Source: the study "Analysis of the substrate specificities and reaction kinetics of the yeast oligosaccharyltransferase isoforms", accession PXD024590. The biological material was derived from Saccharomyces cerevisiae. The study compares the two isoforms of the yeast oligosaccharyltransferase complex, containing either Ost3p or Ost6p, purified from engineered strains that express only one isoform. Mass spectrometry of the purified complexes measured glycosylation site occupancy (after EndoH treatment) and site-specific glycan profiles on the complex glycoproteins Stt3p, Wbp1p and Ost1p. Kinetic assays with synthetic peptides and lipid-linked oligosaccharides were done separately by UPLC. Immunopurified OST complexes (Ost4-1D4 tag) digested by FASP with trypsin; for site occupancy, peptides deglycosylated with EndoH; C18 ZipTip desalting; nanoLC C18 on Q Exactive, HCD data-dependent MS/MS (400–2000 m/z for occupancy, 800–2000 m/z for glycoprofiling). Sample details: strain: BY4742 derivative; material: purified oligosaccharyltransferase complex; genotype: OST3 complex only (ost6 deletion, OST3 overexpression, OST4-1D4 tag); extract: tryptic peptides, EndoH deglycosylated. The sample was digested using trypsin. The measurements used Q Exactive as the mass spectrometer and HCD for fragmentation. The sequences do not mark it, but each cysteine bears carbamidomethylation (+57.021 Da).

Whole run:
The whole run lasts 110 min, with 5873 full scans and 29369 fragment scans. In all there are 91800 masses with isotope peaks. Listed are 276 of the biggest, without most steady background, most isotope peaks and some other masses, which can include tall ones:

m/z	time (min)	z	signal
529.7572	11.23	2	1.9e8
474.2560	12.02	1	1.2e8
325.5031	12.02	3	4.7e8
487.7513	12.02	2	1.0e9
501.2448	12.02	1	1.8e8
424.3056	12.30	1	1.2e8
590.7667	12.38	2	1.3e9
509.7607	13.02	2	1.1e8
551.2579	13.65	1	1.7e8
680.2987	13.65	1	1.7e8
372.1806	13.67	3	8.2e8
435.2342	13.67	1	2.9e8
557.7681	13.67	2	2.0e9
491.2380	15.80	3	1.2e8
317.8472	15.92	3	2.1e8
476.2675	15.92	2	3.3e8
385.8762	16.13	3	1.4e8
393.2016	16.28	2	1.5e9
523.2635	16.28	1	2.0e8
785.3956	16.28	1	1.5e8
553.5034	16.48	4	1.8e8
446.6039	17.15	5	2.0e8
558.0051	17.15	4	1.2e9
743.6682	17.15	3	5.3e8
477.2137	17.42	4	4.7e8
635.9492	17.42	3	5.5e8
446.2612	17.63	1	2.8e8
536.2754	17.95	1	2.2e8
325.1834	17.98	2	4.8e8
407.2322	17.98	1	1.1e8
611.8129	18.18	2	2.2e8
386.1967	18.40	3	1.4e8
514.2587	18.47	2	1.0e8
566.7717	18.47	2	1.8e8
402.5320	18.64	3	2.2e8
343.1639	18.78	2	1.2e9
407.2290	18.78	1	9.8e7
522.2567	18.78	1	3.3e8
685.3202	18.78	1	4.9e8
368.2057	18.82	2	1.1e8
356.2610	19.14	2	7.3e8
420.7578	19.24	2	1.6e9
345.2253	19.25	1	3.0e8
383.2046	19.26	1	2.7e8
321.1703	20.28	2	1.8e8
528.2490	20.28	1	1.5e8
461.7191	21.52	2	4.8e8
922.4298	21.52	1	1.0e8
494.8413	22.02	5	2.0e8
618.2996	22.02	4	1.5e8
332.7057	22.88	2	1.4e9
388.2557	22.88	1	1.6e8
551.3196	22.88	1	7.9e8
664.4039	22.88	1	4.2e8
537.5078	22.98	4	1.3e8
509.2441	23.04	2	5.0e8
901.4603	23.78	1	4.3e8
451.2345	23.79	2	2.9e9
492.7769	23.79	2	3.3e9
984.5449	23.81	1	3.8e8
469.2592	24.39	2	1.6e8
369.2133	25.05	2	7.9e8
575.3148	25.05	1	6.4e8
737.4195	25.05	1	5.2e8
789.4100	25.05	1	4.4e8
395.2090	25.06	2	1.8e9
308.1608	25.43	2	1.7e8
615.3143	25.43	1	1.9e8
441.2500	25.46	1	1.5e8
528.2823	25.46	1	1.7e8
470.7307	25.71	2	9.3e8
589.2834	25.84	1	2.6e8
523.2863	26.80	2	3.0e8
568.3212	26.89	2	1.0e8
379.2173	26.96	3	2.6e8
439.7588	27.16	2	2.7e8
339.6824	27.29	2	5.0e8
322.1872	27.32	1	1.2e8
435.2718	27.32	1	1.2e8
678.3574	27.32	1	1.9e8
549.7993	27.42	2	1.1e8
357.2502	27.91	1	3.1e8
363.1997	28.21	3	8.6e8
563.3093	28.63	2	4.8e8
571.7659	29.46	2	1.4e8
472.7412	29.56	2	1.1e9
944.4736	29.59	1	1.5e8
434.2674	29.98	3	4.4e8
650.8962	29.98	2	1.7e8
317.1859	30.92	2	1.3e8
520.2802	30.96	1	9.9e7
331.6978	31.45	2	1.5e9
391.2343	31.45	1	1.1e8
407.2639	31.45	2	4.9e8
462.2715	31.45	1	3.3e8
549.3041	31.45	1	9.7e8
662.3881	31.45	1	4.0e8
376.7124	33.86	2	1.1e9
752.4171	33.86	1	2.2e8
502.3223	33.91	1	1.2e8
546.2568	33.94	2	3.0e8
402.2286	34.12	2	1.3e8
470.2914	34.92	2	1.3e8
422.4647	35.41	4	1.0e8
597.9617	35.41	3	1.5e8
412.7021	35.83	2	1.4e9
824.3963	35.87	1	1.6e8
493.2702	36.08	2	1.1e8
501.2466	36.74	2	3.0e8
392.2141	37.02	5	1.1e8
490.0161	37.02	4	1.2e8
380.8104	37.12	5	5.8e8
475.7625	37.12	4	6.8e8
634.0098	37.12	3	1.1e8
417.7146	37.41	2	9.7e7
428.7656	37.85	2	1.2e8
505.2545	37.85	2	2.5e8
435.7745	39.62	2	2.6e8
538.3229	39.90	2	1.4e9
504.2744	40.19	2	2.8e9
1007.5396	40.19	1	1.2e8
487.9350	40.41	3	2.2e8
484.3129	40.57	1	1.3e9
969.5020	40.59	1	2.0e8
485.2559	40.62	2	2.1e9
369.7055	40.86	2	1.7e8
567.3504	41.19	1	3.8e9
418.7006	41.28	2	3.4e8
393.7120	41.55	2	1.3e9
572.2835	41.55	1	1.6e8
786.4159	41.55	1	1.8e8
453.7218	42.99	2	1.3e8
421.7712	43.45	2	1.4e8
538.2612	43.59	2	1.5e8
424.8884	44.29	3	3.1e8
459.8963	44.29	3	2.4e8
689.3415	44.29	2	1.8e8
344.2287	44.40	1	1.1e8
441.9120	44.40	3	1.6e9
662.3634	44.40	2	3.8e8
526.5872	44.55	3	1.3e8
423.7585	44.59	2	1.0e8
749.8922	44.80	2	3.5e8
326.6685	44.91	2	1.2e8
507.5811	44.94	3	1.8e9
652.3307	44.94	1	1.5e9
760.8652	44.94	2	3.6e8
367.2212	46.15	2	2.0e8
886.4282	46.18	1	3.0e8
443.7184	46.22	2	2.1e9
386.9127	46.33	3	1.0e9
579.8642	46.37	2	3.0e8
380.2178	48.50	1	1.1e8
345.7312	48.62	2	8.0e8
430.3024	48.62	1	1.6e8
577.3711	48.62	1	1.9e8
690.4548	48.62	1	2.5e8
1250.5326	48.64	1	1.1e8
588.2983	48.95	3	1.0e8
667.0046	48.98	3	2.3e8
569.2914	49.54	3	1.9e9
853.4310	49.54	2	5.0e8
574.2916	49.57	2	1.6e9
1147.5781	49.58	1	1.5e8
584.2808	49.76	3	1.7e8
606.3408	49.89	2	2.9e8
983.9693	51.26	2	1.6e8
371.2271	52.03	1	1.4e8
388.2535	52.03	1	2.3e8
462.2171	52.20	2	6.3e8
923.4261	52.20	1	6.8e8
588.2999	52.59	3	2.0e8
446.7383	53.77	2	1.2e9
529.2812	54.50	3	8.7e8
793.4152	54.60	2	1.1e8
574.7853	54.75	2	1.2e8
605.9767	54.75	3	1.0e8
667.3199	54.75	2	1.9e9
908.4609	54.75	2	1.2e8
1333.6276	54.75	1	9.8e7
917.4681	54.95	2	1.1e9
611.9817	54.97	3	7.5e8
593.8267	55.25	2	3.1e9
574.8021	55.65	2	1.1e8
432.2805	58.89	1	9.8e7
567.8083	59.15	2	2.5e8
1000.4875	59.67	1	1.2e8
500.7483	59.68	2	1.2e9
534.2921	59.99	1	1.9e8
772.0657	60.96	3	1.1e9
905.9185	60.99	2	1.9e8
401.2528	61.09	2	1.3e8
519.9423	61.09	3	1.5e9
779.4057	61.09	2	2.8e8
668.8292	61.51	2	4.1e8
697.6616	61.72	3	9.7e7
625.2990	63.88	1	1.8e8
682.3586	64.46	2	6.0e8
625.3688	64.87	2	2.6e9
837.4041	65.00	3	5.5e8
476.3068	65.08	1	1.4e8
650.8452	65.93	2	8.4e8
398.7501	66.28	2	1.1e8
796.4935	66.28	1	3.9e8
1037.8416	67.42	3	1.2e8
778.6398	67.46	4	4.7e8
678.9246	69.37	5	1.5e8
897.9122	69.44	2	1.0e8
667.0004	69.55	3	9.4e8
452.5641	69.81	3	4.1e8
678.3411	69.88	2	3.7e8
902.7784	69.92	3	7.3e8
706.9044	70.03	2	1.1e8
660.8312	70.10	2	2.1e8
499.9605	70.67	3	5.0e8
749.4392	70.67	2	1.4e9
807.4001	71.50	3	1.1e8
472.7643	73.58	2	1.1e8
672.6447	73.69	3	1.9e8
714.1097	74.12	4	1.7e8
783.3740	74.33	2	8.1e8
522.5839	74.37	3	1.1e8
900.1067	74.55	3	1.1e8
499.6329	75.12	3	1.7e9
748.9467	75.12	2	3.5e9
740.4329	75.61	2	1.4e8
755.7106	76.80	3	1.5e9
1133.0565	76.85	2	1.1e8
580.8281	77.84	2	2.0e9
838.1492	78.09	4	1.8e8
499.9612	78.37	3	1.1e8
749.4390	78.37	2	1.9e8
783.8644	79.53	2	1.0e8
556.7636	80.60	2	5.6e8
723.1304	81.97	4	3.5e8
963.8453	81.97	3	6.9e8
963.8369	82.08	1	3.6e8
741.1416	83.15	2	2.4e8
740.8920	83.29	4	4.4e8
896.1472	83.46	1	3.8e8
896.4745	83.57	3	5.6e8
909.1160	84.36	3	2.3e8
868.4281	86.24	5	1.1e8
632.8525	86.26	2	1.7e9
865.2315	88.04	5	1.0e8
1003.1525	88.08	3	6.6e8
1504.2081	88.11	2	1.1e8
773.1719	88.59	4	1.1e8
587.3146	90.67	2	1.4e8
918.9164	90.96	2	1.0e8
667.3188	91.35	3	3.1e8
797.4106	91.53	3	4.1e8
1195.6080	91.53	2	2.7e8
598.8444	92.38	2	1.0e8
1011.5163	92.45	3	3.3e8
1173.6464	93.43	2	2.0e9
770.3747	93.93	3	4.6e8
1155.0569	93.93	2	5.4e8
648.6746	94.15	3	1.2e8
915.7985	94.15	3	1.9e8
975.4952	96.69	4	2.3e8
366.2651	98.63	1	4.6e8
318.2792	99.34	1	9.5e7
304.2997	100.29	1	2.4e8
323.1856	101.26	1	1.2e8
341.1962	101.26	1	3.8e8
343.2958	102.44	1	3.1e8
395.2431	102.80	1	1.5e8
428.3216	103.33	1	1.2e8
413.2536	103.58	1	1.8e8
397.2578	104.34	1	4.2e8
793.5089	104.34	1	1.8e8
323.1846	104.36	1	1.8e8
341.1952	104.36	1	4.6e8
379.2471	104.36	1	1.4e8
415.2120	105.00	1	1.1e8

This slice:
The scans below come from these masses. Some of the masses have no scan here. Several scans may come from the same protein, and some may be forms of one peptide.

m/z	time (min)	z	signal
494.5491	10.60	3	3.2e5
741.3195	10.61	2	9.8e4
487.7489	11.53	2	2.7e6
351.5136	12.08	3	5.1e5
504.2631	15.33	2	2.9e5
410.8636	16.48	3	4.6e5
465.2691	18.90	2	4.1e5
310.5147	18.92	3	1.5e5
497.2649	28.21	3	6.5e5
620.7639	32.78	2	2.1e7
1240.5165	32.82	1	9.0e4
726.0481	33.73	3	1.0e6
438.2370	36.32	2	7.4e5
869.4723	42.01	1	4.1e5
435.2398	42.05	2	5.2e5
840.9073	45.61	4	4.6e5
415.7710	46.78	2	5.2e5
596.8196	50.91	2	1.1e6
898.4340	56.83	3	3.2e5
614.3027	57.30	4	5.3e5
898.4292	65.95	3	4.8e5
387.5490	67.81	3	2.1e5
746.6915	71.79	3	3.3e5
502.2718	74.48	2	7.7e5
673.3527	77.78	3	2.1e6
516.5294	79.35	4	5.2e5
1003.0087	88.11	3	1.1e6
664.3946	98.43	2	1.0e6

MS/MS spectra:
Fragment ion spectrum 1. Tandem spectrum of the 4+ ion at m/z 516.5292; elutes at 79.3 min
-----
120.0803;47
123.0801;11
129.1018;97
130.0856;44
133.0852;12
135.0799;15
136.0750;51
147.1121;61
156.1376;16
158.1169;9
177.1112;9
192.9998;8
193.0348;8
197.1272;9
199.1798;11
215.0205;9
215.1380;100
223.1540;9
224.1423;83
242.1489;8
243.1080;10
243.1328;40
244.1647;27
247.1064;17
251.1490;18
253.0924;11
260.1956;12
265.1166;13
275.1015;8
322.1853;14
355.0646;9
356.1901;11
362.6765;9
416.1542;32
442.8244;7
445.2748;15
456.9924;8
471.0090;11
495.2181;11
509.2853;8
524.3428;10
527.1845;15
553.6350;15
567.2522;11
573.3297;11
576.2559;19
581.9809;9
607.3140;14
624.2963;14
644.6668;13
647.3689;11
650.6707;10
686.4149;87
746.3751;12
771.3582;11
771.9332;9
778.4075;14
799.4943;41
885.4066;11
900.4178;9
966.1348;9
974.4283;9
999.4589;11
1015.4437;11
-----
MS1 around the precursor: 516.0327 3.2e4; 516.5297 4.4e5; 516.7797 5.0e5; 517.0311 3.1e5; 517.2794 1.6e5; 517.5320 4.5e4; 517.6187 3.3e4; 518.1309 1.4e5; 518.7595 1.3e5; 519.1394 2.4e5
ID: LEYDHLELNHLLQNALK
Probability: 99%
Source protein: mRNA-binding protein PUF2 (PUF2, Q12221)
Peak identities: 129.1018 [y1-H2O]; 130.0856 [y1-NH3]; 136.0750 [imm(Y)]; 147.1121 [y1]; 215.1380 [a2]; 243.1328 [b2]; 260.1956 [y2]; 356.1901 [LQN internal]; 416.1542 [YDH internal]; 445.2748 [y4]; 495.2181 [DHLE internal]; 573.3297 [y5]; 650.6707 [y16³⁺]; 686.4149 [y6]; 771.3582 [b6]; 771.9332 [y13²⁺]; 799.4943 [y7]

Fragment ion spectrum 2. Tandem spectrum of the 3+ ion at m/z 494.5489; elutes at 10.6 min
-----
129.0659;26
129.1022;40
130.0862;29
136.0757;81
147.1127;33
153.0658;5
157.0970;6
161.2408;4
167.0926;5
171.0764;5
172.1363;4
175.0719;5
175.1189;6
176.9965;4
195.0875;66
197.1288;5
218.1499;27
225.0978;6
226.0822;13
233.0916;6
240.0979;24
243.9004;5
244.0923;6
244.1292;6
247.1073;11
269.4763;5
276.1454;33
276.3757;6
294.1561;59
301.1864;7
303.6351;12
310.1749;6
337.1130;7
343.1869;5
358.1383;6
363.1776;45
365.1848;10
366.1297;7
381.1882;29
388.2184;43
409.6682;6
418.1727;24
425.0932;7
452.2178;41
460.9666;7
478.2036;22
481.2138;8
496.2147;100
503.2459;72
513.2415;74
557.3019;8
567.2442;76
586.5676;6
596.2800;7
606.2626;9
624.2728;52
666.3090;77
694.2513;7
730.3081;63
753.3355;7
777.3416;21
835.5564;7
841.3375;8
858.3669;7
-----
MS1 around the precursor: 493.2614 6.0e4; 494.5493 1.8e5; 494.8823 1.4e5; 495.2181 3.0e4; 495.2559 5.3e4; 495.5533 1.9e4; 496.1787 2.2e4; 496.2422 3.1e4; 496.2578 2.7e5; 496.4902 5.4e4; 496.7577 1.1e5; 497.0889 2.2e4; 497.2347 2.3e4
ID: HGVSDQQYDSM(ox)AK
Probability: 99%
Source protein: Protein SOK2 (SOK2, P53438)
Peak identities: 129.1022 [y1-H2O]; 130.0862 [y1-NH3]; 136.0757 [imm(Y)]; 147.1127 [y1]; 157.0970 [GV internal]; 167.0926 [a2]; 195.0875 [b2]; 218.1499 [y2]; 244.0923 [DQ internal]; 244.1292 [GVS internal]; 276.1454 [b3-H2O]; 294.1561 [b3]; 301.1864 [y3-CH4SO]; 303.6351 [b6-H2O²⁺]; 363.1776 [b4-H2O]; 365.1848 [y3]; 366.1297 [YDS internal]; 381.1882 [b4]; 388.2184 [y4-CH4SO]; 452.2178 [y4]; 478.2036 [b5-H2O]; 496.2147 [b5]; 503.2459 [y5-CH4SO]; 567.2442 [y5]; 596.2800 [a6]; 606.2626 [b6-H2O]; 624.2728 [b6]; 666.3090 [y6-CH4SO]; 730.3081 [y6]; 841.3375 [y7-NH3]; 858.3669 [y7]

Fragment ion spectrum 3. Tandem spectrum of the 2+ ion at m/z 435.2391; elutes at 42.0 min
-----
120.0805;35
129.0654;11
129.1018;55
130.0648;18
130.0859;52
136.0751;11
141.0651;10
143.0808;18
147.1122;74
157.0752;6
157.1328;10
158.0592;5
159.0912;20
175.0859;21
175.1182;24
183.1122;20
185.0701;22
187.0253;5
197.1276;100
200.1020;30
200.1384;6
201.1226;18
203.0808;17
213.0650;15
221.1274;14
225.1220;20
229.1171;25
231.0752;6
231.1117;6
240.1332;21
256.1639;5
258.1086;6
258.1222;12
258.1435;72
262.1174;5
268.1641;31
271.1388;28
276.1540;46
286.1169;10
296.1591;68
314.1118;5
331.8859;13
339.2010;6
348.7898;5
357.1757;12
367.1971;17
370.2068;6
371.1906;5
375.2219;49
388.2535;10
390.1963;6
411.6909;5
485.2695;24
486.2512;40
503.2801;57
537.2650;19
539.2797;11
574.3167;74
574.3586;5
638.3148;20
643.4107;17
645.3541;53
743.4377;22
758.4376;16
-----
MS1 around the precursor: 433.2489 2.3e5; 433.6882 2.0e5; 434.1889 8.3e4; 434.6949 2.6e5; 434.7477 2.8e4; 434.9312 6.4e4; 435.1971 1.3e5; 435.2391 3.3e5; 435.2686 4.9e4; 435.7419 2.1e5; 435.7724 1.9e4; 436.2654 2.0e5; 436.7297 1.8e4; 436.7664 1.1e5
ID: (pyro)-QLAAQVEK
Probability: 99%
Source protein: Processing of GAS1 and ALP protein 2 (PGA2, P53903)
Peak identities: 129.1018 [y1-H2O]; 130.0859 [y1-NH3]; 143.0808 [AA internal]; 147.1122 [y1]; 197.1276 [a2]; 200.1020 [AQ internal]; 201.1226 [VE-CO internal]; 225.1220 [b2]; 229.1171 [VE internal]; 256.1639 [LAA internal]; 258.1435 [y2-H2O]; 268.1641 [a3]; 271.1388 [AAQ internal]; 276.1540 [y2]; 296.1591 [b3]; 339.2010 [a4]; 357.1757 [QVE internal]; 367.1971 [b4]; 370.2068 [AAQV internal]; 375.2219 [y3]; 485.2695 [y4-H2O]; 486.2512 [y4-NH3]; 503.2801 [y4]; 574.3167 [y5]; 645.3541 [y6]; 758.4376 [y7]

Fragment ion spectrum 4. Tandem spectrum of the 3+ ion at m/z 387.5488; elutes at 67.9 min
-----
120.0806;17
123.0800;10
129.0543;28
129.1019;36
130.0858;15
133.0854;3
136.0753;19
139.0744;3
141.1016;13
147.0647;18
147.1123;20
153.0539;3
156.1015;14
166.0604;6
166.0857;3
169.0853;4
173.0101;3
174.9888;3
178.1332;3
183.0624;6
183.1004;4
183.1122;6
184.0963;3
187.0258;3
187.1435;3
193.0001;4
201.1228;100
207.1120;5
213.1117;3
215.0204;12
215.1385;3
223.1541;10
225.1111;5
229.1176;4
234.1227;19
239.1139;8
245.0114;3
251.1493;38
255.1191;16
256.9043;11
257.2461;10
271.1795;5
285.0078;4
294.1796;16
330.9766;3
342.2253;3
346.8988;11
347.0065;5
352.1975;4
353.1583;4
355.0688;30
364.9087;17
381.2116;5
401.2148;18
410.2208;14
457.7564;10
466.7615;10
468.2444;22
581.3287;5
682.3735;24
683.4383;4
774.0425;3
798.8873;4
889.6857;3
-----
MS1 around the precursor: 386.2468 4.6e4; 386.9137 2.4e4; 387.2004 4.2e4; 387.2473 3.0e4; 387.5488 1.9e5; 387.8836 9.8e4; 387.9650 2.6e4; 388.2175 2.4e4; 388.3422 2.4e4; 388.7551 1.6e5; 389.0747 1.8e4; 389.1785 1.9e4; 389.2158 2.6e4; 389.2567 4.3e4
ID: DILHTISSFK
Probability: 99%
Source protein: mRNA-binding protein PUF2 (PUF2, Q12221)
Peak identities: 120.0806 [imm(F)]; 129.1019 [y1-H2O]; 130.0858 [y1-NH3]; 147.1123 [y1]; 201.1228 [a2]; 229.1176 [b2]; 294.1796 [y2]; 352.1975 [LHT internal]; 381.2116 [y3]; 401.2148 [y7-H2O²⁺]; 410.2208 [y7²⁺]; 457.7564 [y8-H2O²⁺]; 466.7615 [y8²⁺]; 468.2444 [y4]; 581.3287 [y5]; 682.3735 [y6]

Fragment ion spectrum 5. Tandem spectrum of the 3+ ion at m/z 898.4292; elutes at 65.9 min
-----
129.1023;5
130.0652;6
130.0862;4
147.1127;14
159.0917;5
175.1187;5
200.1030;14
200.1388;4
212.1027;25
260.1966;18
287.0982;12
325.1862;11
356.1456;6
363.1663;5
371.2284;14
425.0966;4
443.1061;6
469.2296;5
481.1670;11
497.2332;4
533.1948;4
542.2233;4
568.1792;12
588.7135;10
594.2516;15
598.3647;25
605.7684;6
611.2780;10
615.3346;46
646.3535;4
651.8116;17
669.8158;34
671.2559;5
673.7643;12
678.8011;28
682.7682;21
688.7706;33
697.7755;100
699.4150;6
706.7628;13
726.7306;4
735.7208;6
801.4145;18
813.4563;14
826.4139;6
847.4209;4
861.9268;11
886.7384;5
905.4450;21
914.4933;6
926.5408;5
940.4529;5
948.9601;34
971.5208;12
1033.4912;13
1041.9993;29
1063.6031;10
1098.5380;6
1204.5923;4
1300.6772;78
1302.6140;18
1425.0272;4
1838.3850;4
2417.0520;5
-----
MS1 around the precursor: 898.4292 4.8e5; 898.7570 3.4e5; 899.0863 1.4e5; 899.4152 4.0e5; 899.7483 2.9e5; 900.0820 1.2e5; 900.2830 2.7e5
ID: N(deam)GNPNIWSSAGNSNTDHLNTPIVNR
Probability: 80%
Competing matches: NGN(deam)PNIWSSAGNSNTDHLNTPIVNR, probability 20%
The peaks do not settle the modification site.
Source protein: mRNA-binding protein PUF2 (PUF2, Q12221)
Peak identities under the best match: 159.0917 [imm(W)]; 175.1187 [y1]; 287.0982 [b3]; 325.1862 [PNI internal]; 481.1670 [b5-NH3]; 594.2516 [b6-NH3]; 598.3647 [y5]; 611.2780 [b6]; 699.4150 [y6]; 813.4563 [y7]; 826.4139 [y15²⁺]; 861.9268 [y16²⁺]; 905.4450 [y17²⁺]; 926.5408 [y8]; 940.4529 [y18-NH3²⁺]; 948.9601 [y18²⁺]; 1033.4912 [y19-NH3²⁺]; 1041.9993 [y19²⁺]; 1063.6031 [y9]; 1098.5380 [y20²⁺]

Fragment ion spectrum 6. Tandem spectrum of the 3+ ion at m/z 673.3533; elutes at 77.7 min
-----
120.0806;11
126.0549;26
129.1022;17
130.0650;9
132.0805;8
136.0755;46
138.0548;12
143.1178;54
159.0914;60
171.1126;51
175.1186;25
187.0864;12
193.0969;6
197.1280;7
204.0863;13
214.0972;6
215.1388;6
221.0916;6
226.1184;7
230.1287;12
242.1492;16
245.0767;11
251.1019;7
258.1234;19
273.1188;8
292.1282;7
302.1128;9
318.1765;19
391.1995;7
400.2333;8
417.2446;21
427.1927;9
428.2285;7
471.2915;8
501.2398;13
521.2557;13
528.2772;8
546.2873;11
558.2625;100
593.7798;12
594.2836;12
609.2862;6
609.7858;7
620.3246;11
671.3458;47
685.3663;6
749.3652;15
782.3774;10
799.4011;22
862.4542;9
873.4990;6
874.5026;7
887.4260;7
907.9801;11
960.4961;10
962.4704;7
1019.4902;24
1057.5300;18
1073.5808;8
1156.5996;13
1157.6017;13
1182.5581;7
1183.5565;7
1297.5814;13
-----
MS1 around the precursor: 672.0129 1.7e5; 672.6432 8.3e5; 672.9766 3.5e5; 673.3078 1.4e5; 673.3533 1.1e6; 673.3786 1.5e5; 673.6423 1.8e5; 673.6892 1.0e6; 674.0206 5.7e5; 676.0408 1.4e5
ID: none found

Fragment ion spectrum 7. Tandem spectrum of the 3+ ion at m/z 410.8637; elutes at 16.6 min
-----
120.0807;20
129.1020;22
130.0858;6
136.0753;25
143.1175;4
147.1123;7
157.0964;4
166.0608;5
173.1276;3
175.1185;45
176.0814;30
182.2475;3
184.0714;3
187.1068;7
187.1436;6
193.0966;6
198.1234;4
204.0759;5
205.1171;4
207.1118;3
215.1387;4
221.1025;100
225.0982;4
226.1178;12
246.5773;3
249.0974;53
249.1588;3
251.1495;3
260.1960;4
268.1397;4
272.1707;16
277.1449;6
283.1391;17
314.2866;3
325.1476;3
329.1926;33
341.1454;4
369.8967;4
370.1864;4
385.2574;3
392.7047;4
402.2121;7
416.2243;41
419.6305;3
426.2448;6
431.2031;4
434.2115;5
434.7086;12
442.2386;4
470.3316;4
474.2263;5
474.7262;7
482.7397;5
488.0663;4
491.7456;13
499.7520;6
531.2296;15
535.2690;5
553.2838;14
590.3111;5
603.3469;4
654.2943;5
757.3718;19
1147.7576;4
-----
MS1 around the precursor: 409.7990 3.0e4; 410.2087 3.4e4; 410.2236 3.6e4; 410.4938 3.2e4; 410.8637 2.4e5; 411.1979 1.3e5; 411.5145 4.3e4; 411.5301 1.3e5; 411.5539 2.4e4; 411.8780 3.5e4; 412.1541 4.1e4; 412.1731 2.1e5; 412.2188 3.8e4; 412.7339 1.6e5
ID: (pyro)-QHPQGFHSPGR
Probability: 98%
Source protein: mRNA-binding protein PUF2 (PUF2, Q12221)
Peak identities: 120.0807 [imm(F)]; 175.1185 [y1]; 198.1234 [PQ-CO internal]; 221.1025 [a2]; 225.0982 [HS internal]; 226.1178 [PQ internal]; 249.0974 [b2]; 268.1397 [y5-H2O²⁺]; 277.1449 [y5²⁺]; 283.1391 [PQG internal]; 329.1926 [y3]; 370.1864 [y7-H2O²⁺]; 416.2243 [y4]; 434.2115 [y8-H2O²⁺]; 434.7086 [y8-NH3²⁺]; 482.7397 [y9-H2O²⁺]; 491.7456 [y9²⁺]; 531.2296 [b5]; 535.2690 [y5-H2O]; 553.2838 [y5]; 654.2943 [PQGFHS internal]; 757.3718 [y7]

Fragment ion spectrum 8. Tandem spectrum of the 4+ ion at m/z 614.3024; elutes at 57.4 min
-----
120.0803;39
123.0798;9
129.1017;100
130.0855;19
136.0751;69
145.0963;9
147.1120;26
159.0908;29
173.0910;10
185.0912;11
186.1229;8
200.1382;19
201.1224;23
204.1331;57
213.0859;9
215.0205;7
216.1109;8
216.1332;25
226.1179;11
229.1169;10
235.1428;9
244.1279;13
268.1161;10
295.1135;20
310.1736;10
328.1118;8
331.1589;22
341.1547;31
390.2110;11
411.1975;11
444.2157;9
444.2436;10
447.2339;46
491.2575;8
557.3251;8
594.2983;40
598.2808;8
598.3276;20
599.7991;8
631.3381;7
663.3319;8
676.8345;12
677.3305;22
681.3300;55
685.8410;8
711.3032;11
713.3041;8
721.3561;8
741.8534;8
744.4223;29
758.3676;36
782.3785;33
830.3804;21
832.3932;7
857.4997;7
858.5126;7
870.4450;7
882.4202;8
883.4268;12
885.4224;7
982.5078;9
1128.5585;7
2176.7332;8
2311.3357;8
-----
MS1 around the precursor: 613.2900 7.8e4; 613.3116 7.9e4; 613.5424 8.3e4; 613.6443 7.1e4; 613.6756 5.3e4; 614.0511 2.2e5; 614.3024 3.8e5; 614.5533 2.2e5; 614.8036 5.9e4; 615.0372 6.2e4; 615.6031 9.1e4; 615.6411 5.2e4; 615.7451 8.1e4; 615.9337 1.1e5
ID: SKDLIDKPDDAATAETTSFGWGK picked at isotope +1
Probability: 99%
Source protein: Processing of GAS1 and ALP protein 2 (PGA2, P53903)
Peak identities: 120.0803 [imm(F)]; 129.1017 [y1-H2O]; 130.0855 [y1-NH3]; 145.0963 [AT-CO internal]; 147.1120 [y1]; 159.0908 [imm(W)]; 173.0910 [AT internal]; 185.0912 [PD-CO internal]; 186.1229 [y2-H2O]; 201.1224 [DL-CO internal]; 204.1331 [y2]; 213.0859 [PD internal]; 216.1332 [b2]; 229.1169 [DL internal]; 244.1279 [KD internal]; 328.1118 [PDD internal]; 331.1589 [b3]; 390.2110 [y3]; 444.2436 [b4]; 447.2339 [y4]; 557.3251 [b5]; 594.2983 [y5]; 599.7991 [b11²⁺]; 676.8345 [b13-H2O²⁺]; 677.3305 [b13-NH3²⁺]; 681.3300 [y6]; 685.8410 [b13²⁺]; 721.3561 [b14²⁺]; 782.3785 [y7]; 882.4202 [y17-H2O²⁺]; 883.4268 [y8]

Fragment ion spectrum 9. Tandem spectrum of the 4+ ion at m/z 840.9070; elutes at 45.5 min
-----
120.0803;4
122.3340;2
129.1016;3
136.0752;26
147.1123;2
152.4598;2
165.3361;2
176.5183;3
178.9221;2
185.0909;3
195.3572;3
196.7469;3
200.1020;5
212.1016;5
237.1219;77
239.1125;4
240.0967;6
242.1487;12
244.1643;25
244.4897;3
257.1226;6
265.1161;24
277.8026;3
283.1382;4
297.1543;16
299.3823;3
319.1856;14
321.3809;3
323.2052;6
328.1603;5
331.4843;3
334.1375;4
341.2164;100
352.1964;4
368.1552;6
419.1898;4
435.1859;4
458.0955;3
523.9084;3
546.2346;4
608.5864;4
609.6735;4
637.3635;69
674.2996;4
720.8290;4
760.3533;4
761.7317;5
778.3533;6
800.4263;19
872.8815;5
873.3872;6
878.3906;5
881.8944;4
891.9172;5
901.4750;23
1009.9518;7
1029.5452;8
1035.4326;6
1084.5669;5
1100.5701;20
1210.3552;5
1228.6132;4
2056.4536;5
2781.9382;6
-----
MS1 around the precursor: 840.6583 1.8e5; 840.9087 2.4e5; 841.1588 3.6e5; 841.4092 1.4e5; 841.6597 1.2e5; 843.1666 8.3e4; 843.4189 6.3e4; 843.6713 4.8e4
ID: TYSTFEQQQQHQQQQQLQAQTYPAQPPK picked at isotope +1
Probability: 90%
Source protein: Protein SOK2 (SOK2, P53438)
Peak identities: 120.0803 [imm(F)]; 129.1016 [y1-H2O]; 136.0752 [imm(Y)]; 147.1123 [y1]; 200.1020 [QA internal]; 237.1219 [a2]; 242.1487 [QL internal]; 244.1643 [y2]; 257.1226 [QQ internal]; 265.1161 [b2]; 297.1543 [PAQ internal]; 319.1856 [y6²⁺]; 323.2052 [y3-H2O]; 328.1603 [QAQ internal]; 334.1375 [b3-H2O]; 341.2164 [y3]; 435.1859 [b4-H2O]; 637.3635 [y6]; 800.4263 [y7]; 872.8815 [b14-H2O²⁺]; 873.3872 [b14-H2O²⁺ iso1]; 881.8944 [b14²⁺]; 901.4750 [y8]; 1009.9518 [b16²⁺]; 1100.5701 [y10]

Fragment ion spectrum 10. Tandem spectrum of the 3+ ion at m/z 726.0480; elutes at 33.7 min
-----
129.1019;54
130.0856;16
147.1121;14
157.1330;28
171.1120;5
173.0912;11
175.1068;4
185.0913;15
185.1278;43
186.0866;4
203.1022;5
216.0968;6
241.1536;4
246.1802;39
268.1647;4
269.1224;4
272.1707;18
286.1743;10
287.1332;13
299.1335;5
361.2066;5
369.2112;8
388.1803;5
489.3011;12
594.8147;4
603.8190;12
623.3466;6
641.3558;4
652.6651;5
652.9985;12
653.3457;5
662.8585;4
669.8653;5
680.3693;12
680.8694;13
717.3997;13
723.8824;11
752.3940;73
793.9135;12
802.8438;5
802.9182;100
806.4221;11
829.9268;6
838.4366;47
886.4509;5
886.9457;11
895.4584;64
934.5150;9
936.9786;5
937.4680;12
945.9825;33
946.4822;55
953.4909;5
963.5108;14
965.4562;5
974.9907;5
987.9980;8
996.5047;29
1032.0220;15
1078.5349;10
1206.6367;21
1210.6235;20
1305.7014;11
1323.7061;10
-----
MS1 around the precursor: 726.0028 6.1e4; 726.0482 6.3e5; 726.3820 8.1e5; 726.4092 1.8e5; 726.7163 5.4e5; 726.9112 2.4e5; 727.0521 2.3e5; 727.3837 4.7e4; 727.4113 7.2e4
ID: IATTNATGSNTSGTSASIIRPR
Probability: 99%
Source protein: Protein SOK2 (SOK2, P53438)
Peak identities: 157.1330 [a2]; 173.0912 [AT internal]; 175.1068 [TT-CO internal]; 185.0913 [TT-H2O internal]; 185.1278 [b2]; 186.0866 [NA internal]; 203.1022 [TT internal]; 216.0968 [TN internal]; 268.1647 [b3-H2O]; 269.1224 [TNA-H2O internal]; 272.1707 [y2]; 286.1743 [b3]; 287.1332 [TNA internal]; 369.2112 [b4-H2O]; 388.1803 [ATTN internal]; 623.3466 [y12²⁺]; 680.3693 [y13²⁺]; 680.8694 [y13²⁺ iso1]; 723.8824 [y14²⁺]; 752.3940 [y15²⁺]; 793.9135 [y16-H2O²⁺]; 802.9182 [y16²⁺]; 829.9268 [y17-NH3²⁺]; 838.4366 [y17²⁺]; 886.4509 [y18-H2O²⁺]; 886.9457 [y18-NH3²⁺]; 895.4584 [y18²⁺]; 936.9786 [y19-H2O²⁺]; 937.4680 [y19-NH3²⁺]; 945.9825 [y19²⁺]; 946.4822 [y19²⁺ iso1]; 987.9980 [y20-NH3²⁺]; 996.5047 [y20²⁺]; 1032.0220 [y21²⁺]

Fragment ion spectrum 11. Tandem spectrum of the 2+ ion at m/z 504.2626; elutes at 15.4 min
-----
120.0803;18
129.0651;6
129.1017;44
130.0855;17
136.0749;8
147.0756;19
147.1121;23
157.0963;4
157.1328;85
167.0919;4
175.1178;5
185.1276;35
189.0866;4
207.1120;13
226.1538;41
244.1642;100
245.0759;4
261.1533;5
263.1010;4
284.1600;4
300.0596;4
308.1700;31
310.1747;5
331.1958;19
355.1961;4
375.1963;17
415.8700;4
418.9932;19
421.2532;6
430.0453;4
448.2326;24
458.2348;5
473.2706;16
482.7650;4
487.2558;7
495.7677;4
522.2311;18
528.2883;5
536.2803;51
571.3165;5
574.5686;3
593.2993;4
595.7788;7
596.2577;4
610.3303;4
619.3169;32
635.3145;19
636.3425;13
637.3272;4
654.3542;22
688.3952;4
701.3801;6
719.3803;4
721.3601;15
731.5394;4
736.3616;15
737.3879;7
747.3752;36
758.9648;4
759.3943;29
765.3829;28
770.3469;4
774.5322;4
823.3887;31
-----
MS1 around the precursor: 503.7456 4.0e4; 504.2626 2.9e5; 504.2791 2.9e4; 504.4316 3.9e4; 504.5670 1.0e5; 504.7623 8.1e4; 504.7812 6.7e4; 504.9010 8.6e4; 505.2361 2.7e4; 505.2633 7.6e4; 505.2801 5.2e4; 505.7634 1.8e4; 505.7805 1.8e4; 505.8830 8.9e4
ID: ALSTIM(ox)NNK
Probability: 99%
Source protein: Cytochrome B pre-mRNA-processing protein 6 (CBP6, P07253)
Peak identities: 129.1017 [y1-H2O]; 130.0855 [y1-NH3]; 147.1121 [y1]; 157.1328 [a2]; 185.1276 [b2]; 189.0866 [ST internal]; 244.1642 [a3]; 261.1533 [y2]; 355.1961 [b4-H2O]; 375.1963 [y3]; 458.2348 [y4-CH4SO]; 522.2311 [y4]; 571.3165 [y5-CH4SO]; 635.3145 [y5]; 736.3616 [y6]; 759.3943 [y7-CH4SO]; 823.3887 [y7]

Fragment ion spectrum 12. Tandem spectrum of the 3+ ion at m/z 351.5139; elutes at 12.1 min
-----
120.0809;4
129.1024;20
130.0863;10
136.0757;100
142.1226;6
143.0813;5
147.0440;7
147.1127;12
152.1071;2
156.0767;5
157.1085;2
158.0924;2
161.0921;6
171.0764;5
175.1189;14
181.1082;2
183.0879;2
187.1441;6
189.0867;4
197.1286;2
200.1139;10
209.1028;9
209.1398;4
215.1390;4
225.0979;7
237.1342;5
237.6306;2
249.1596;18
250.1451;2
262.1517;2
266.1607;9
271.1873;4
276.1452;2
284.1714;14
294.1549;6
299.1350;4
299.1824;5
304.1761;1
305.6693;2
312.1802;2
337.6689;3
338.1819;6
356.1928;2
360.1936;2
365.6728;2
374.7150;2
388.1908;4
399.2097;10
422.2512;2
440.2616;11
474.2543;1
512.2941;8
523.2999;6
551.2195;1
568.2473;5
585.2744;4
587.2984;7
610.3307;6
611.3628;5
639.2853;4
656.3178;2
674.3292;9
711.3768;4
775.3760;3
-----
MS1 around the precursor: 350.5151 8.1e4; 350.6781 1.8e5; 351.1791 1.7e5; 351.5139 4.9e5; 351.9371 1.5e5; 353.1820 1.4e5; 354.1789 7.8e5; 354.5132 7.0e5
ID: YLTSM(ox)GVHK picked at isotope +1
Probability: 99%
Source protein: mRNA-binding protein PUF2 (PUF2, Q12221) (or a close relative)
Peak identities: 129.1024 [y1-H2O]; 130.0863 [y1-NH3]; 136.0757 [imm(Y)]; 147.1127 [y1]; 161.0921 [TS-CO internal]; 171.0764 [TS-H2O internal]; 187.1441 [LT-CO internal]; 189.0867 [TS internal]; 197.1286 [LT-H2O internal]; 209.1398 [VH-CO internal]; 215.1390 [LT internal]; 237.1342 [VH internal]; 249.1596 [a2]; 262.1517 [y5-CH4SO²⁺]; 266.1607 [y2-H2O]; 284.1714 [y2]; 294.1549 [y5²⁺]; 305.6693 [y6-CH4SO²⁺]; 337.6689 [y6²⁺]; 356.1928 [y7-CH4SO²⁺]; 360.1936 [b3-H2O]; 388.1908 [y7²⁺]; 422.2512 [y4-H2O]; 440.2616 [y4]; 523.2999 [y5-CH4SO]; 587.2984 [y5]; 610.3307 [y6-CH4SO]; 656.3178 [y6-H2O]; 674.3292 [y6]; 711.3768 [y7-CH4SO]; 775.3760 [y7]

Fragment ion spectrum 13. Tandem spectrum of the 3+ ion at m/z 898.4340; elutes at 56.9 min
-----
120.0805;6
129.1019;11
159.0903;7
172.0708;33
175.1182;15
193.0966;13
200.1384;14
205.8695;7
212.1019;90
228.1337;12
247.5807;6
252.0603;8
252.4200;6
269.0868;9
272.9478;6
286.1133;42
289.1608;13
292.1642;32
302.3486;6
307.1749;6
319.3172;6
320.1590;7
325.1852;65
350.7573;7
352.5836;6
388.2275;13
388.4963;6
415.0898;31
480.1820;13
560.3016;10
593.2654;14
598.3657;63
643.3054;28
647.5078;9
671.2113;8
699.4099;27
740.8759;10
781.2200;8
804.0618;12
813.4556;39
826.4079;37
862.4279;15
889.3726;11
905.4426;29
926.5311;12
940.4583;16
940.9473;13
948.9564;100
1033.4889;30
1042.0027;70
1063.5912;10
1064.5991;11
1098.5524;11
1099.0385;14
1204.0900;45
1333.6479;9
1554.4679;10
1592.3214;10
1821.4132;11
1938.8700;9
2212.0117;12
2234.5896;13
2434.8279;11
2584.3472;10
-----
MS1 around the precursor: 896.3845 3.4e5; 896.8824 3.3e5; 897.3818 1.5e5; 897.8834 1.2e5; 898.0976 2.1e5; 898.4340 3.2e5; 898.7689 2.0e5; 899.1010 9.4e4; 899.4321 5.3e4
ID: NGNPNIWSSAGNSNTDHLNTPIVNR picked at isotope +1
Probability: 99%
Source protein: mRNA-binding protein PUF2 (PUF2, Q12221)
Peak identities: 159.0903 [imm(W)]; 172.0708 [b2]; 175.1182 [y1]; 200.1384 [NI-CO internal]; 212.1019 [NP internal]; 228.1337 [NI internal]; 269.0868 [b3-NH3]; 286.1133 [b3]; 289.1608 [y2]; 325.1852 [PNI internal]; 388.2275 [y3]; 480.1820 [b5-NH3]; 593.2654 [b6-NH3]; 598.3657 [y5]; 699.4099 [y6]; 740.8759 [y13²⁺]; 813.4556 [y7]; 826.4079 [y15²⁺]; 905.4426 [y17²⁺]; 926.5311 [y8]; 948.9564 [y18²⁺]; 1033.4889 [y19-NH3²⁺]; 1042.0027 [y19²⁺]; 1063.5912 [y9]; 1064.5991 [y9 iso1]; 1204.0900 [y22²⁺]

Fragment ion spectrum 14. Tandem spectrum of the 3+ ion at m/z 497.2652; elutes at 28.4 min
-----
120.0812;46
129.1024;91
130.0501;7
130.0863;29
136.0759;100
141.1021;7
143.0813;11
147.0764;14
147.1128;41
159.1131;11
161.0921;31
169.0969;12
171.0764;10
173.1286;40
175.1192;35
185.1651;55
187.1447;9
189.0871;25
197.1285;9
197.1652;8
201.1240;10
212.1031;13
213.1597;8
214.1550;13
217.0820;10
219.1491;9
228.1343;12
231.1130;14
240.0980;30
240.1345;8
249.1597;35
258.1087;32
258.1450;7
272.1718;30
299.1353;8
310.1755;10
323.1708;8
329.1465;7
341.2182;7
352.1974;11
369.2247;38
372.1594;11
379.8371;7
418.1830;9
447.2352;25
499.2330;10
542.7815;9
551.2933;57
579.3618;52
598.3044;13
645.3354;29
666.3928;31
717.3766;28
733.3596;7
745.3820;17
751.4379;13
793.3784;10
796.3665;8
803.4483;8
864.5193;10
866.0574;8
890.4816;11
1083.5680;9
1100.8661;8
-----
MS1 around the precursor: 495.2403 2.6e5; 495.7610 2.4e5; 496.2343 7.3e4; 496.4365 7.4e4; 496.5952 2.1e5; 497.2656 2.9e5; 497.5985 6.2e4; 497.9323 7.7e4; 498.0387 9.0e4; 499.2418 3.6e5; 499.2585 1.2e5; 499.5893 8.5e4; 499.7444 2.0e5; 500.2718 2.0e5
ID: TSSIPNSHSPIPPR
Probability: 99%
Source protein: Protein SOK2 (SOK2, P53438)
Peak identities: 161.0921 [a2]; 171.0764 [b2-H2O]; 175.1192 [y1]; 189.0871 [b2]; 258.1087 [b3-H2O]; 272.1718 [y2]; 299.1353 [PNS internal]; 352.1974 [y3-NH3]; 369.2247 [y3]; 542.7815 [y10-NH3²⁺]; 551.2933 [y10²⁺]; 579.3618 [y5]; 666.3928 [y6]; 803.4483 [y7]; 890.4816 [y8]; 1083.5680 [y10-H2O]

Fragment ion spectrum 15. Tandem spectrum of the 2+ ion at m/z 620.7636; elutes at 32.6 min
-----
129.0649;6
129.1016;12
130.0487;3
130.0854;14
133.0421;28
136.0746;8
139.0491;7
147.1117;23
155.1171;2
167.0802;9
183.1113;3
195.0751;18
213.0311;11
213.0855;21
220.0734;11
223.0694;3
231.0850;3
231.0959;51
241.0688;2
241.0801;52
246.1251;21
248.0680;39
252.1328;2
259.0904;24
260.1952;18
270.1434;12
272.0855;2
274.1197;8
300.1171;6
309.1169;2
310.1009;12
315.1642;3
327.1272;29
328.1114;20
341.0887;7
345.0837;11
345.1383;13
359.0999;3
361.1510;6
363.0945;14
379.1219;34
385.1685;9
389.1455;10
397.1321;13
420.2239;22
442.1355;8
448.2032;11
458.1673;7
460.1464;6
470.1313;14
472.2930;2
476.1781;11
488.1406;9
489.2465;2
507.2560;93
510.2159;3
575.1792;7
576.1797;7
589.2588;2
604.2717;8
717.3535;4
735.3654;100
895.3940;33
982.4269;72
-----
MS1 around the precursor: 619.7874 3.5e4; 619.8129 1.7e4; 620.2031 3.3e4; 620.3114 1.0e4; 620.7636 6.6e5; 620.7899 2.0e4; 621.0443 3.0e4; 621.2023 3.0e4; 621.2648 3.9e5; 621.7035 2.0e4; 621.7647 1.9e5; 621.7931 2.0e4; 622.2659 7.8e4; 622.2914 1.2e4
ID: EESCLDSCLK
Probability: 99%
Source protein: Lipid-anchored plasma membrane protein CPP2 (CPP2, Q03482)
Peak identities: 129.1016 [y1-H2O]; 130.0854 [y1-NH3]; 133.0421 [imm(C(cam))]; 147.1117 [y1]; 220.0734 [SC-CO internal]; 231.0959 [a2]; 241.0801 [b2-H2O]; 246.1251 [CL-CO internal]; 248.0680 [SC internal]; 259.0904 [b2]; 260.1952 [y2]; 274.1197 [CL internal]; 328.1114 [b3-H2O]; 345.0837 [DSC-H2O internal]; 361.1510 [SCL internal]; 363.0945 [DSC internal]; 389.1455 [CLD internal]; 420.2239 [y3]; 448.2032 [y7²⁺]; 476.1781 [SCLD internal]; 488.1406 [b4-H2O]; 489.2465 [y4-H2O]; 507.2560 [y4]; 604.2717 [y5-H2O]; 717.3535 [y6-H2O]; 735.3654 [y6]; 895.3940 [y7]; 982.4269 [y8]

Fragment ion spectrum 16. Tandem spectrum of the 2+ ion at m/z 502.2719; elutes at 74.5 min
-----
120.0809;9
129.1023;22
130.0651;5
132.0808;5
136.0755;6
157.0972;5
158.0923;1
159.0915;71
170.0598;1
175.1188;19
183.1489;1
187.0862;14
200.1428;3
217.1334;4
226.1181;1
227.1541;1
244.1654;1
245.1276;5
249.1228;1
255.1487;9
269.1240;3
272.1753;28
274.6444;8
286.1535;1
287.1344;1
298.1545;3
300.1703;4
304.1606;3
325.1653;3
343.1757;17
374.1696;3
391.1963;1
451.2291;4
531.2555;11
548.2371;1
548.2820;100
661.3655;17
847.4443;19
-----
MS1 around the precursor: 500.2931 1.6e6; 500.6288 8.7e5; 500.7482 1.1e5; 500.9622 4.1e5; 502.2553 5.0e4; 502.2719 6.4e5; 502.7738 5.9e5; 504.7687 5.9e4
ID: GVWIPFER
Probability: 99%
Source protein: Protein SOK2 (SOK2, P53438) (or a close relative)
Peak identities: 120.0809 [imm(F)]; 129.1023 [a2]; 157.0972 [b2]; 158.0923 [y1-NH3]; 159.0915 [imm(W)]; 175.1188 [y1]; 217.1334 [PF-CO internal]; 245.1276 [PF internal]; 272.1753 [WI-CO internal]; 274.6444 [y4²⁺]; 286.1535 [y2-H2O]; 287.1344 [y2-NH3]; 300.1703 [WI internal]; 304.1606 [y2]; 325.1653 [b3-H2O]; 343.1757 [b3]; 374.1696 [PFE internal]; 451.2291 [y3]; 531.2555 [y4-NH3]; 548.2820 [y4]; 661.3655 [y5]; 847.4443 [y6]

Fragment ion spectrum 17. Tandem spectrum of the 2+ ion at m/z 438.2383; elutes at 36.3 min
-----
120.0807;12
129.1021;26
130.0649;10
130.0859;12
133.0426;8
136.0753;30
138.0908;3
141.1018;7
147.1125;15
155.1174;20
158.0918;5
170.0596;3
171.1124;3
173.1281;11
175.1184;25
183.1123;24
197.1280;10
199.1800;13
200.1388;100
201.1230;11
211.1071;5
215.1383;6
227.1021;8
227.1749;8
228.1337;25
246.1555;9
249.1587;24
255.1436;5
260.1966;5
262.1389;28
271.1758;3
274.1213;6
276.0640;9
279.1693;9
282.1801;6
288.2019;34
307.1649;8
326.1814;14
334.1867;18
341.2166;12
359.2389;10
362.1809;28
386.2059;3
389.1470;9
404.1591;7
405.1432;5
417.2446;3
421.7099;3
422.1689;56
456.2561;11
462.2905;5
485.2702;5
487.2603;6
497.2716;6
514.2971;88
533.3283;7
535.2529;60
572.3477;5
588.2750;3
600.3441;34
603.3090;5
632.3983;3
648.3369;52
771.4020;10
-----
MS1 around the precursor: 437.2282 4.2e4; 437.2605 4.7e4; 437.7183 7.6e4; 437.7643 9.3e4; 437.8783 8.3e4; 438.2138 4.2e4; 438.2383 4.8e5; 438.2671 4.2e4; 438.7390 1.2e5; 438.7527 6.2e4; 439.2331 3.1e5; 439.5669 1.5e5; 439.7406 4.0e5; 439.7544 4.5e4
ID: NLILCDK
Probability: 99%
Source protein: mRNA-binding protein PUF2 (PUF2, Q12221)
Peak identities: 129.1021 [y1-H2O]; 130.0859 [y1-NH3]; 133.0426 [imm(C(cam))]; 147.1125 [y1]; 200.1388 [a2]; 211.1071 [b2-NH3]; 228.1337 [b2]; 262.1389 [y2]; 341.2166 [b3]; 389.1470 [LCD internal]; 404.1591 [y3-H2O]; 405.1432 [y3-NH3]; 422.1689 [y3]; 535.2529 [y4]; 648.3369 [y5]

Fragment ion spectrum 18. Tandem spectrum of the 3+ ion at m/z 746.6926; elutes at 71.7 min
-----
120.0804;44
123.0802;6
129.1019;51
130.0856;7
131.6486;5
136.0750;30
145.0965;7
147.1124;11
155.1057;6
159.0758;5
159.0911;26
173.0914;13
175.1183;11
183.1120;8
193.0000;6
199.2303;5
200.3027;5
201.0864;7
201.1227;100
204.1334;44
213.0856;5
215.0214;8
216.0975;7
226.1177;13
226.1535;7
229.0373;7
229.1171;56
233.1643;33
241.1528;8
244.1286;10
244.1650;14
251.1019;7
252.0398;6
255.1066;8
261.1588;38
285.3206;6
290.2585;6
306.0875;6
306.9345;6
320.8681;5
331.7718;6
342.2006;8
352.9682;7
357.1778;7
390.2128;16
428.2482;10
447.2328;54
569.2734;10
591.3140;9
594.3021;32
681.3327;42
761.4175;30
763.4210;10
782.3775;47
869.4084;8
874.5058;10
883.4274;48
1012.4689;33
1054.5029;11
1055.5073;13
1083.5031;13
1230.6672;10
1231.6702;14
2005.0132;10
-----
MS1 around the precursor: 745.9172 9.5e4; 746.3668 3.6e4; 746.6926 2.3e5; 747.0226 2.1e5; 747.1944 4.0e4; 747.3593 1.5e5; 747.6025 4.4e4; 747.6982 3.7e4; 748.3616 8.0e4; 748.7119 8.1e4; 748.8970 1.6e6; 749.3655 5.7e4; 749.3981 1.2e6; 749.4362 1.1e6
ID: DLIDKPDDAATAETTSFGWGK
Probability: 99%
Source protein: Processing of GAS1 and ALP protein 2 (PGA2, P53903)
Peak identities: 120.0804 [imm(F)]; 129.1019 [y1-H2O]; 130.0856 [y1-NH3]; 145.0965 [AT-CO internal]; 147.1124 [y1]; 159.0911 [imm(W)]; 173.0914 [AT internal]; 201.0864 [AE internal]; 201.1227 [a2]; 204.1334 [y2]; 213.0856 [PD internal]; 226.1535 [KP internal]; 229.1171 [b2]; 244.1286 [DK internal]; 342.2006 [b3]; 390.2128 [y3]; 447.2328 [y4]; 569.2734 [b11-H2O²⁺]; 594.3021 [y5]; 681.3327 [y6]; 782.3775 [y7]; 883.4274 [y8]; 1012.4689 [y9]; 1054.5029 [b10]; 1055.5073 [b10 iso1]; 1083.5031 [y10]

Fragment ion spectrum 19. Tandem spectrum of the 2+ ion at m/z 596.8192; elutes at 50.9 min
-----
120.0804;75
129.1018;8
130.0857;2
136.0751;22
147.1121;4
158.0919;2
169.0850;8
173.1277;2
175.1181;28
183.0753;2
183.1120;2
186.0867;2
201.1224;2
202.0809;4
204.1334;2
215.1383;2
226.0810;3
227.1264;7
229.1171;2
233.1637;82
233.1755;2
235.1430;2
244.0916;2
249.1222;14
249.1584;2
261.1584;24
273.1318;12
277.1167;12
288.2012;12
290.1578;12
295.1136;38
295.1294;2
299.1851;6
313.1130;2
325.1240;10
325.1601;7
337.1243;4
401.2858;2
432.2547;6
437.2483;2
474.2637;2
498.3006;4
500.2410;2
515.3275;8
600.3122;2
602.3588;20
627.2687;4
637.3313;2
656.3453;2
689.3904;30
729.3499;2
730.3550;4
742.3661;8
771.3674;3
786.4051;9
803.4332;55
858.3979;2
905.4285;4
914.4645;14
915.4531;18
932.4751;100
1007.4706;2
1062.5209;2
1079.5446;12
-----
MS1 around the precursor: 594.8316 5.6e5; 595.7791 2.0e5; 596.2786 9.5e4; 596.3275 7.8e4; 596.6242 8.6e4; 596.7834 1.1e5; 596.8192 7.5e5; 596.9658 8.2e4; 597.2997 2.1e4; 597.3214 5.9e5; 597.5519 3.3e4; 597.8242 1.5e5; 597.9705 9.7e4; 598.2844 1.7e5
ID: LFENSSNIIR
Probability: 99%
Source protein: mRNA-binding protein PUF2 (PUF2, Q12221)
Peak identities: 120.0804 [imm(F)]; 158.0919 [y1-NH3]; 175.1181 [y1]; 202.0809 [NS internal]; 226.0810 [EN-H2O internal]; 233.1637 [a2]; 244.0916 [EN internal]; 249.1222 [FE-CO internal]; 261.1584 [b2]; 277.1167 [FE internal]; 288.2012 [y2]; 401.2858 [y3]; 498.3006 [y4-NH3]; 515.3275 [y4]; 602.3588 [y5]; 689.3904 [y6]; 786.4051 [y7-NH3]; 803.4332 [y7]; 905.4285 [b8]; 914.4645 [y8-H2O]; 915.4531 [y8-NH3]; 932.4751 [y8]; 1062.5209 [y9-NH3]; 1079.5446 [y9]

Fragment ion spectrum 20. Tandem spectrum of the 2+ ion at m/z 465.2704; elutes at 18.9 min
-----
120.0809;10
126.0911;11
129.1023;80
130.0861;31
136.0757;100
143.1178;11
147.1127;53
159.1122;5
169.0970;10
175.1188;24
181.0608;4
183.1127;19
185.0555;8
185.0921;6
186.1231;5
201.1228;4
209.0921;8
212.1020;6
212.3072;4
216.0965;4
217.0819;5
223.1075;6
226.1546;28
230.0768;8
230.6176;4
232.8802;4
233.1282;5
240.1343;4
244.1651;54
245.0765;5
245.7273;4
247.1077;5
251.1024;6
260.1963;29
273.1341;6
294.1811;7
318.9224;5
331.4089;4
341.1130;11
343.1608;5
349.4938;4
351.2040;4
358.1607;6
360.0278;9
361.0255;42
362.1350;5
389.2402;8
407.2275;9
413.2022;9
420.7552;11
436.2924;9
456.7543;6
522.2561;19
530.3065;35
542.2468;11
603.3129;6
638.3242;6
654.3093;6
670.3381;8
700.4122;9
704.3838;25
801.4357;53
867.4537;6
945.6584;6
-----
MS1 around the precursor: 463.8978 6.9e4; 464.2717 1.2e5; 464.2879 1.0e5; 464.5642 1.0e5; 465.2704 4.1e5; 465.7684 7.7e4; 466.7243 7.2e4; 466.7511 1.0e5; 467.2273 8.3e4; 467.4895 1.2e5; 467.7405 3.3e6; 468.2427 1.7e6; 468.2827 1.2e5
ID: KPSLDEIK
Probability: 98%
Source protein: Cytochrome B pre-mRNA-processing protein 6 (CBP6, P07253)
Peak identities: 129.1023 [y1-H2O]; 130.0861 [y1-NH3]; 147.1127 [y1]; 226.1546 [b2]; 260.1963 [y2]; 358.1607 [LDE internal]; 389.2402 [y3]; 413.2022 [PSLD internal]; 456.7543 [precursor-NH3²⁺]; 542.2468 [PSLDE internal]; 670.3381 [b6]; 704.3838 [y6]; 801.4357 [y7]

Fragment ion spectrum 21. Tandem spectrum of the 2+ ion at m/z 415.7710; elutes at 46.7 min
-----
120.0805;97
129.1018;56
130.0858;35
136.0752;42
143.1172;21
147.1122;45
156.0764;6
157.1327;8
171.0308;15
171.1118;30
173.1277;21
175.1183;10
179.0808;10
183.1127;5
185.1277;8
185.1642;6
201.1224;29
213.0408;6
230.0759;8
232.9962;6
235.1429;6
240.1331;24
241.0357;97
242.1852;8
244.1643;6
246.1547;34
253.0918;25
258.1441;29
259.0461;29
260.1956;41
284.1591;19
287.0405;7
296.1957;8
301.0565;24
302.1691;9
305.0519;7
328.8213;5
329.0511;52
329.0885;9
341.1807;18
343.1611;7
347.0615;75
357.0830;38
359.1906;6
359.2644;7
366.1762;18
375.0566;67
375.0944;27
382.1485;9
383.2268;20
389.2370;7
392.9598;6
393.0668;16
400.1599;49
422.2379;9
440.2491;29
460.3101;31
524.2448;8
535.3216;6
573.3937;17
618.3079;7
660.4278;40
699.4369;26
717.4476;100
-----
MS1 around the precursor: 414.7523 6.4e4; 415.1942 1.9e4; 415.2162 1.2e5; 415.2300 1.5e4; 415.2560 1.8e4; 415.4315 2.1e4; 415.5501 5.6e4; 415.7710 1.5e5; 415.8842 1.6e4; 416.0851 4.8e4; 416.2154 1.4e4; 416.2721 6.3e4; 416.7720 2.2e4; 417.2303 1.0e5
ID: LGSLTVLK
Probability: 99%
Source protein: mRNA-binding protein PUF2 (PUF2, Q12221)
Peak identities: 129.1018 [y1-H2O]; 130.0858 [y1-NH3]; 143.1172 [a2]; 147.1122 [y1]; 171.1118 [b2]; 240.1331 [b3-H2O]; 242.1852 [y2-H2O]; 258.1441 [b3]; 260.1956 [y2]; 284.1591 [SLT-H2O internal]; 302.1691 [SLT internal]; 359.1906 [GSLT internal]; 359.2644 [y3]; 460.3101 [y4]; 573.3937 [y5]; 660.4278 [y6]; 699.4369 [y7-H2O]; 717.4476 [y7]

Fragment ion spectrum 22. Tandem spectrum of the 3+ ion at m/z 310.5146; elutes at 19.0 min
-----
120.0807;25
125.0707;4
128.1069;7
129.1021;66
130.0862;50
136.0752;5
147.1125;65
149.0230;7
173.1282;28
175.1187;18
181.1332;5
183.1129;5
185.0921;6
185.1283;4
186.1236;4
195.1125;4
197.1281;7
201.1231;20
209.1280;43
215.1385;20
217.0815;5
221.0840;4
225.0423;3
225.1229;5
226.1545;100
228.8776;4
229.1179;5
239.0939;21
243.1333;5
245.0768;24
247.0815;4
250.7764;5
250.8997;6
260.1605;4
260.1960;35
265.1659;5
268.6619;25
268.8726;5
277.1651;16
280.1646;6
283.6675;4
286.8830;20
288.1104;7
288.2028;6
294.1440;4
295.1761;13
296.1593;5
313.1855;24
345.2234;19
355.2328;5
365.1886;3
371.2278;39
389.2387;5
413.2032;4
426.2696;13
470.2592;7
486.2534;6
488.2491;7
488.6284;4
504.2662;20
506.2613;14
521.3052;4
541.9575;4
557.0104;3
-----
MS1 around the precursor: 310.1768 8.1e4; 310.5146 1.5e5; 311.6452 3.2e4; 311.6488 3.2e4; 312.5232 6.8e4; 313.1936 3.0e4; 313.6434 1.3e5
The same neutral mass as scan 20, at another charge and at about the same time. Shared peaks include scan 20's b2, y1, y2 and y3.
ID: KPSLDEIK
Probability: 98%
Source protein: Cytochrome B pre-mRNA-processing protein 6 (CBP6, P07253)
Peak identities: 129.1021 [y1-H2O]; 130.0862 [y1-NH3]; 147.1125 [y1]; 173.1282 [SL-CO internal]; 183.1129 [SL-H2O internal]; 185.0921 [PS internal]; 201.1231 [SL internal]; 209.1280 [b2-NH3]; 215.1385 [EI-CO internal]; 217.0815 [DE-CO internal]; 225.1229 [EI-H2O internal]; 226.1545 [b2]; 229.1179 [LD internal]; 243.1333 [EI internal]; 245.0768 [DE internal]; 260.1960 [y2]; 295.1761 [b3-H2O]; 296.1593 [b3-NH3]; 313.1855 [b3]; 371.2278 [y3-H2O]; 389.2387 [y3]; 413.2032 [PSLD internal]; 426.2696 [b4]; 486.2534 [y4-H2O]; 504.2662 [y4]

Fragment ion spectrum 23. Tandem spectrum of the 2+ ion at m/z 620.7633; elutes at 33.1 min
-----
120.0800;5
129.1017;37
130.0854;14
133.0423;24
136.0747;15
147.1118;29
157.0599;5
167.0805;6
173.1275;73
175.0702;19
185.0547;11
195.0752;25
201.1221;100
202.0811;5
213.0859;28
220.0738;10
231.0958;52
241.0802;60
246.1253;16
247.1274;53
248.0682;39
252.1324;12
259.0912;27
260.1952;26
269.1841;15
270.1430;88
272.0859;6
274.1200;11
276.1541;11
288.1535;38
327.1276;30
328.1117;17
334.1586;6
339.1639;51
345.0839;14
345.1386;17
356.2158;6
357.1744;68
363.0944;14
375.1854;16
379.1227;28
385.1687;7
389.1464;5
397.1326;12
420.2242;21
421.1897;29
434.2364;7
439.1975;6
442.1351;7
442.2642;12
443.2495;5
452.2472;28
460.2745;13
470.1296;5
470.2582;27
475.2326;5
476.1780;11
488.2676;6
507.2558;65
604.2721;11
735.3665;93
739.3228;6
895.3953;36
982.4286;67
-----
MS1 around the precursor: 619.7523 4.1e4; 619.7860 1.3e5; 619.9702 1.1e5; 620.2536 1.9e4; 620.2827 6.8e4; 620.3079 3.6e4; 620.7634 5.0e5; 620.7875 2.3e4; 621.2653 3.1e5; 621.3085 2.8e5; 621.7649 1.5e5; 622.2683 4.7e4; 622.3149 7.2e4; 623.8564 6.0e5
The same precursor as scan 15. Shared peaks include scan 15's b2, y1, y2, y3, y4, y6, y7 and y8.
ID: EESCLDSCLK
Probability: 99%
Source protein: Lipid-anchored plasma membrane protein CPP2 (CPP2, Q03482)
Peak identities: 129.1017 [y1-H2O]; 130.0854 [y1-NH3]; 133.0423 [imm(C(cam))]; 147.1118 [y1]; 231.0958 [a2]; 241.0802 [b2-H2O]; 259.0912 [b2]; 260.1952 [y2]; 328.1117 [b3-H2O]; 345.0839 [DSC-H2O internal]; 363.0944 [DSC internal]; 389.1464 [CLD internal]; 420.2242 [y3]; 439.1975 [y7-H2O²⁺]; 476.1780 [SCLD internal]; 507.2558 [y4]; 604.2721 [y5-H2O]; 735.3665 [y6]; 895.3953 [y7]; 982.4286 [y8]

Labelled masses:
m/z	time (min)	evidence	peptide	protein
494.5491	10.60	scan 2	HGVSDQQYDSM(ox)AK	SOK2
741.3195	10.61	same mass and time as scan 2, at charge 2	HGVSDQQYDSM(ox)AK	SOK2
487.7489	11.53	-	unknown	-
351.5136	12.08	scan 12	YLTSM(ox)GVHK picked at isotope +1	PUF2 (or a close relative)
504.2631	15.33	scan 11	ALSTIM(ox)NNK	CBP6
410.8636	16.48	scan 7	(pyro)-QHPQGFHSPGR	PUF2
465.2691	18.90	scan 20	KPSLDEIK	CBP6
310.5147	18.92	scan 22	KPSLDEIK	CBP6
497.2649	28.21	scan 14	TSSIPNSHSPIPPR	SOK2
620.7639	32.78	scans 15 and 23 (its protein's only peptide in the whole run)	EESCLDSCLK	CPP2 (rests on one peptide)
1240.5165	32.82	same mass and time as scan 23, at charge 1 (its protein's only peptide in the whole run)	EESCLDSCLK	CPP2 (rests on one peptide)
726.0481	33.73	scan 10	IATTNATGSNTSGTSASIIRPR	SOK2
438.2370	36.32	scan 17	NLILCDK	PUF2
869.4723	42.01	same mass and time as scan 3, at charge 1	(pyro)-QLAAQVEK	PGA2
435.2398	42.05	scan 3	(pyro)-QLAAQVEK	PGA2
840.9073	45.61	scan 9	TYSTFEQQQQHQQQQQLQAQTYPAQPPK picked at isotope +1	SOK2
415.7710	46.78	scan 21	LGSLTVLK	PUF2
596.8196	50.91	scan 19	LFENSSNIIR	PUF2
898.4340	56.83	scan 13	NGNPNIWSSAGNSNTDHLNTPIVNR picked at isotope +1	PUF2
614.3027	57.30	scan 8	SKDLIDKPDDAATAETTSFGWGK picked at isotope +1	PGA2
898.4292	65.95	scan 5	N(deam)GNPNIWSSAGNSNTDHLNTPIVNR (site uncertain)	PUF2
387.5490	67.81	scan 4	DILHTISSFK	PUF2
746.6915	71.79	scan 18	DLIDKPDDAATAETTSFGWGK	PGA2
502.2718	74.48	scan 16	GVWIPFER	SOK2 (or a close relative)
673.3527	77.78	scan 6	unknown	-
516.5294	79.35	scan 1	LEYDHLELNHLLQNALK	PUF2
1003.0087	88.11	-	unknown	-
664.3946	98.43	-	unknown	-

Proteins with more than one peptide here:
- Scans 1, 4, 5, 7, 12, 13, 17, 19 and 21: 8 peptides of mRNA-binding protein PUF2 (PUF2, Q12221). These scans cover residues 217-241, 495-521, 597-606, 616-624, 754-760, 774-781 and 887-897 of its 1075 residues. 1 of the peptides could also come from a close relative.
- Scans 2, 9, 10, 14 and 16: 5 peptides of Protein SOK2 (SOK2, P53438). These scans cover residues 200-227, 289-302, 364-376, 393-414 and 484-491 of its 785 residues. 1 of the peptides could also come from a close relative.
- Scans 3, 8 and 18: 3 peptides of Processing of GAS1 and ALP protein 2 (PGA2, P53903). These scans cover residues 49-56 and 66-88 of its 129 residues.
- Scans 11, 20 and 22: 2 peptides of Cytochrome B pre-mRNA-processing protein 6 (CBP6, P07253). These scans cover residues 60-67 and 107-115 of its 162 residues.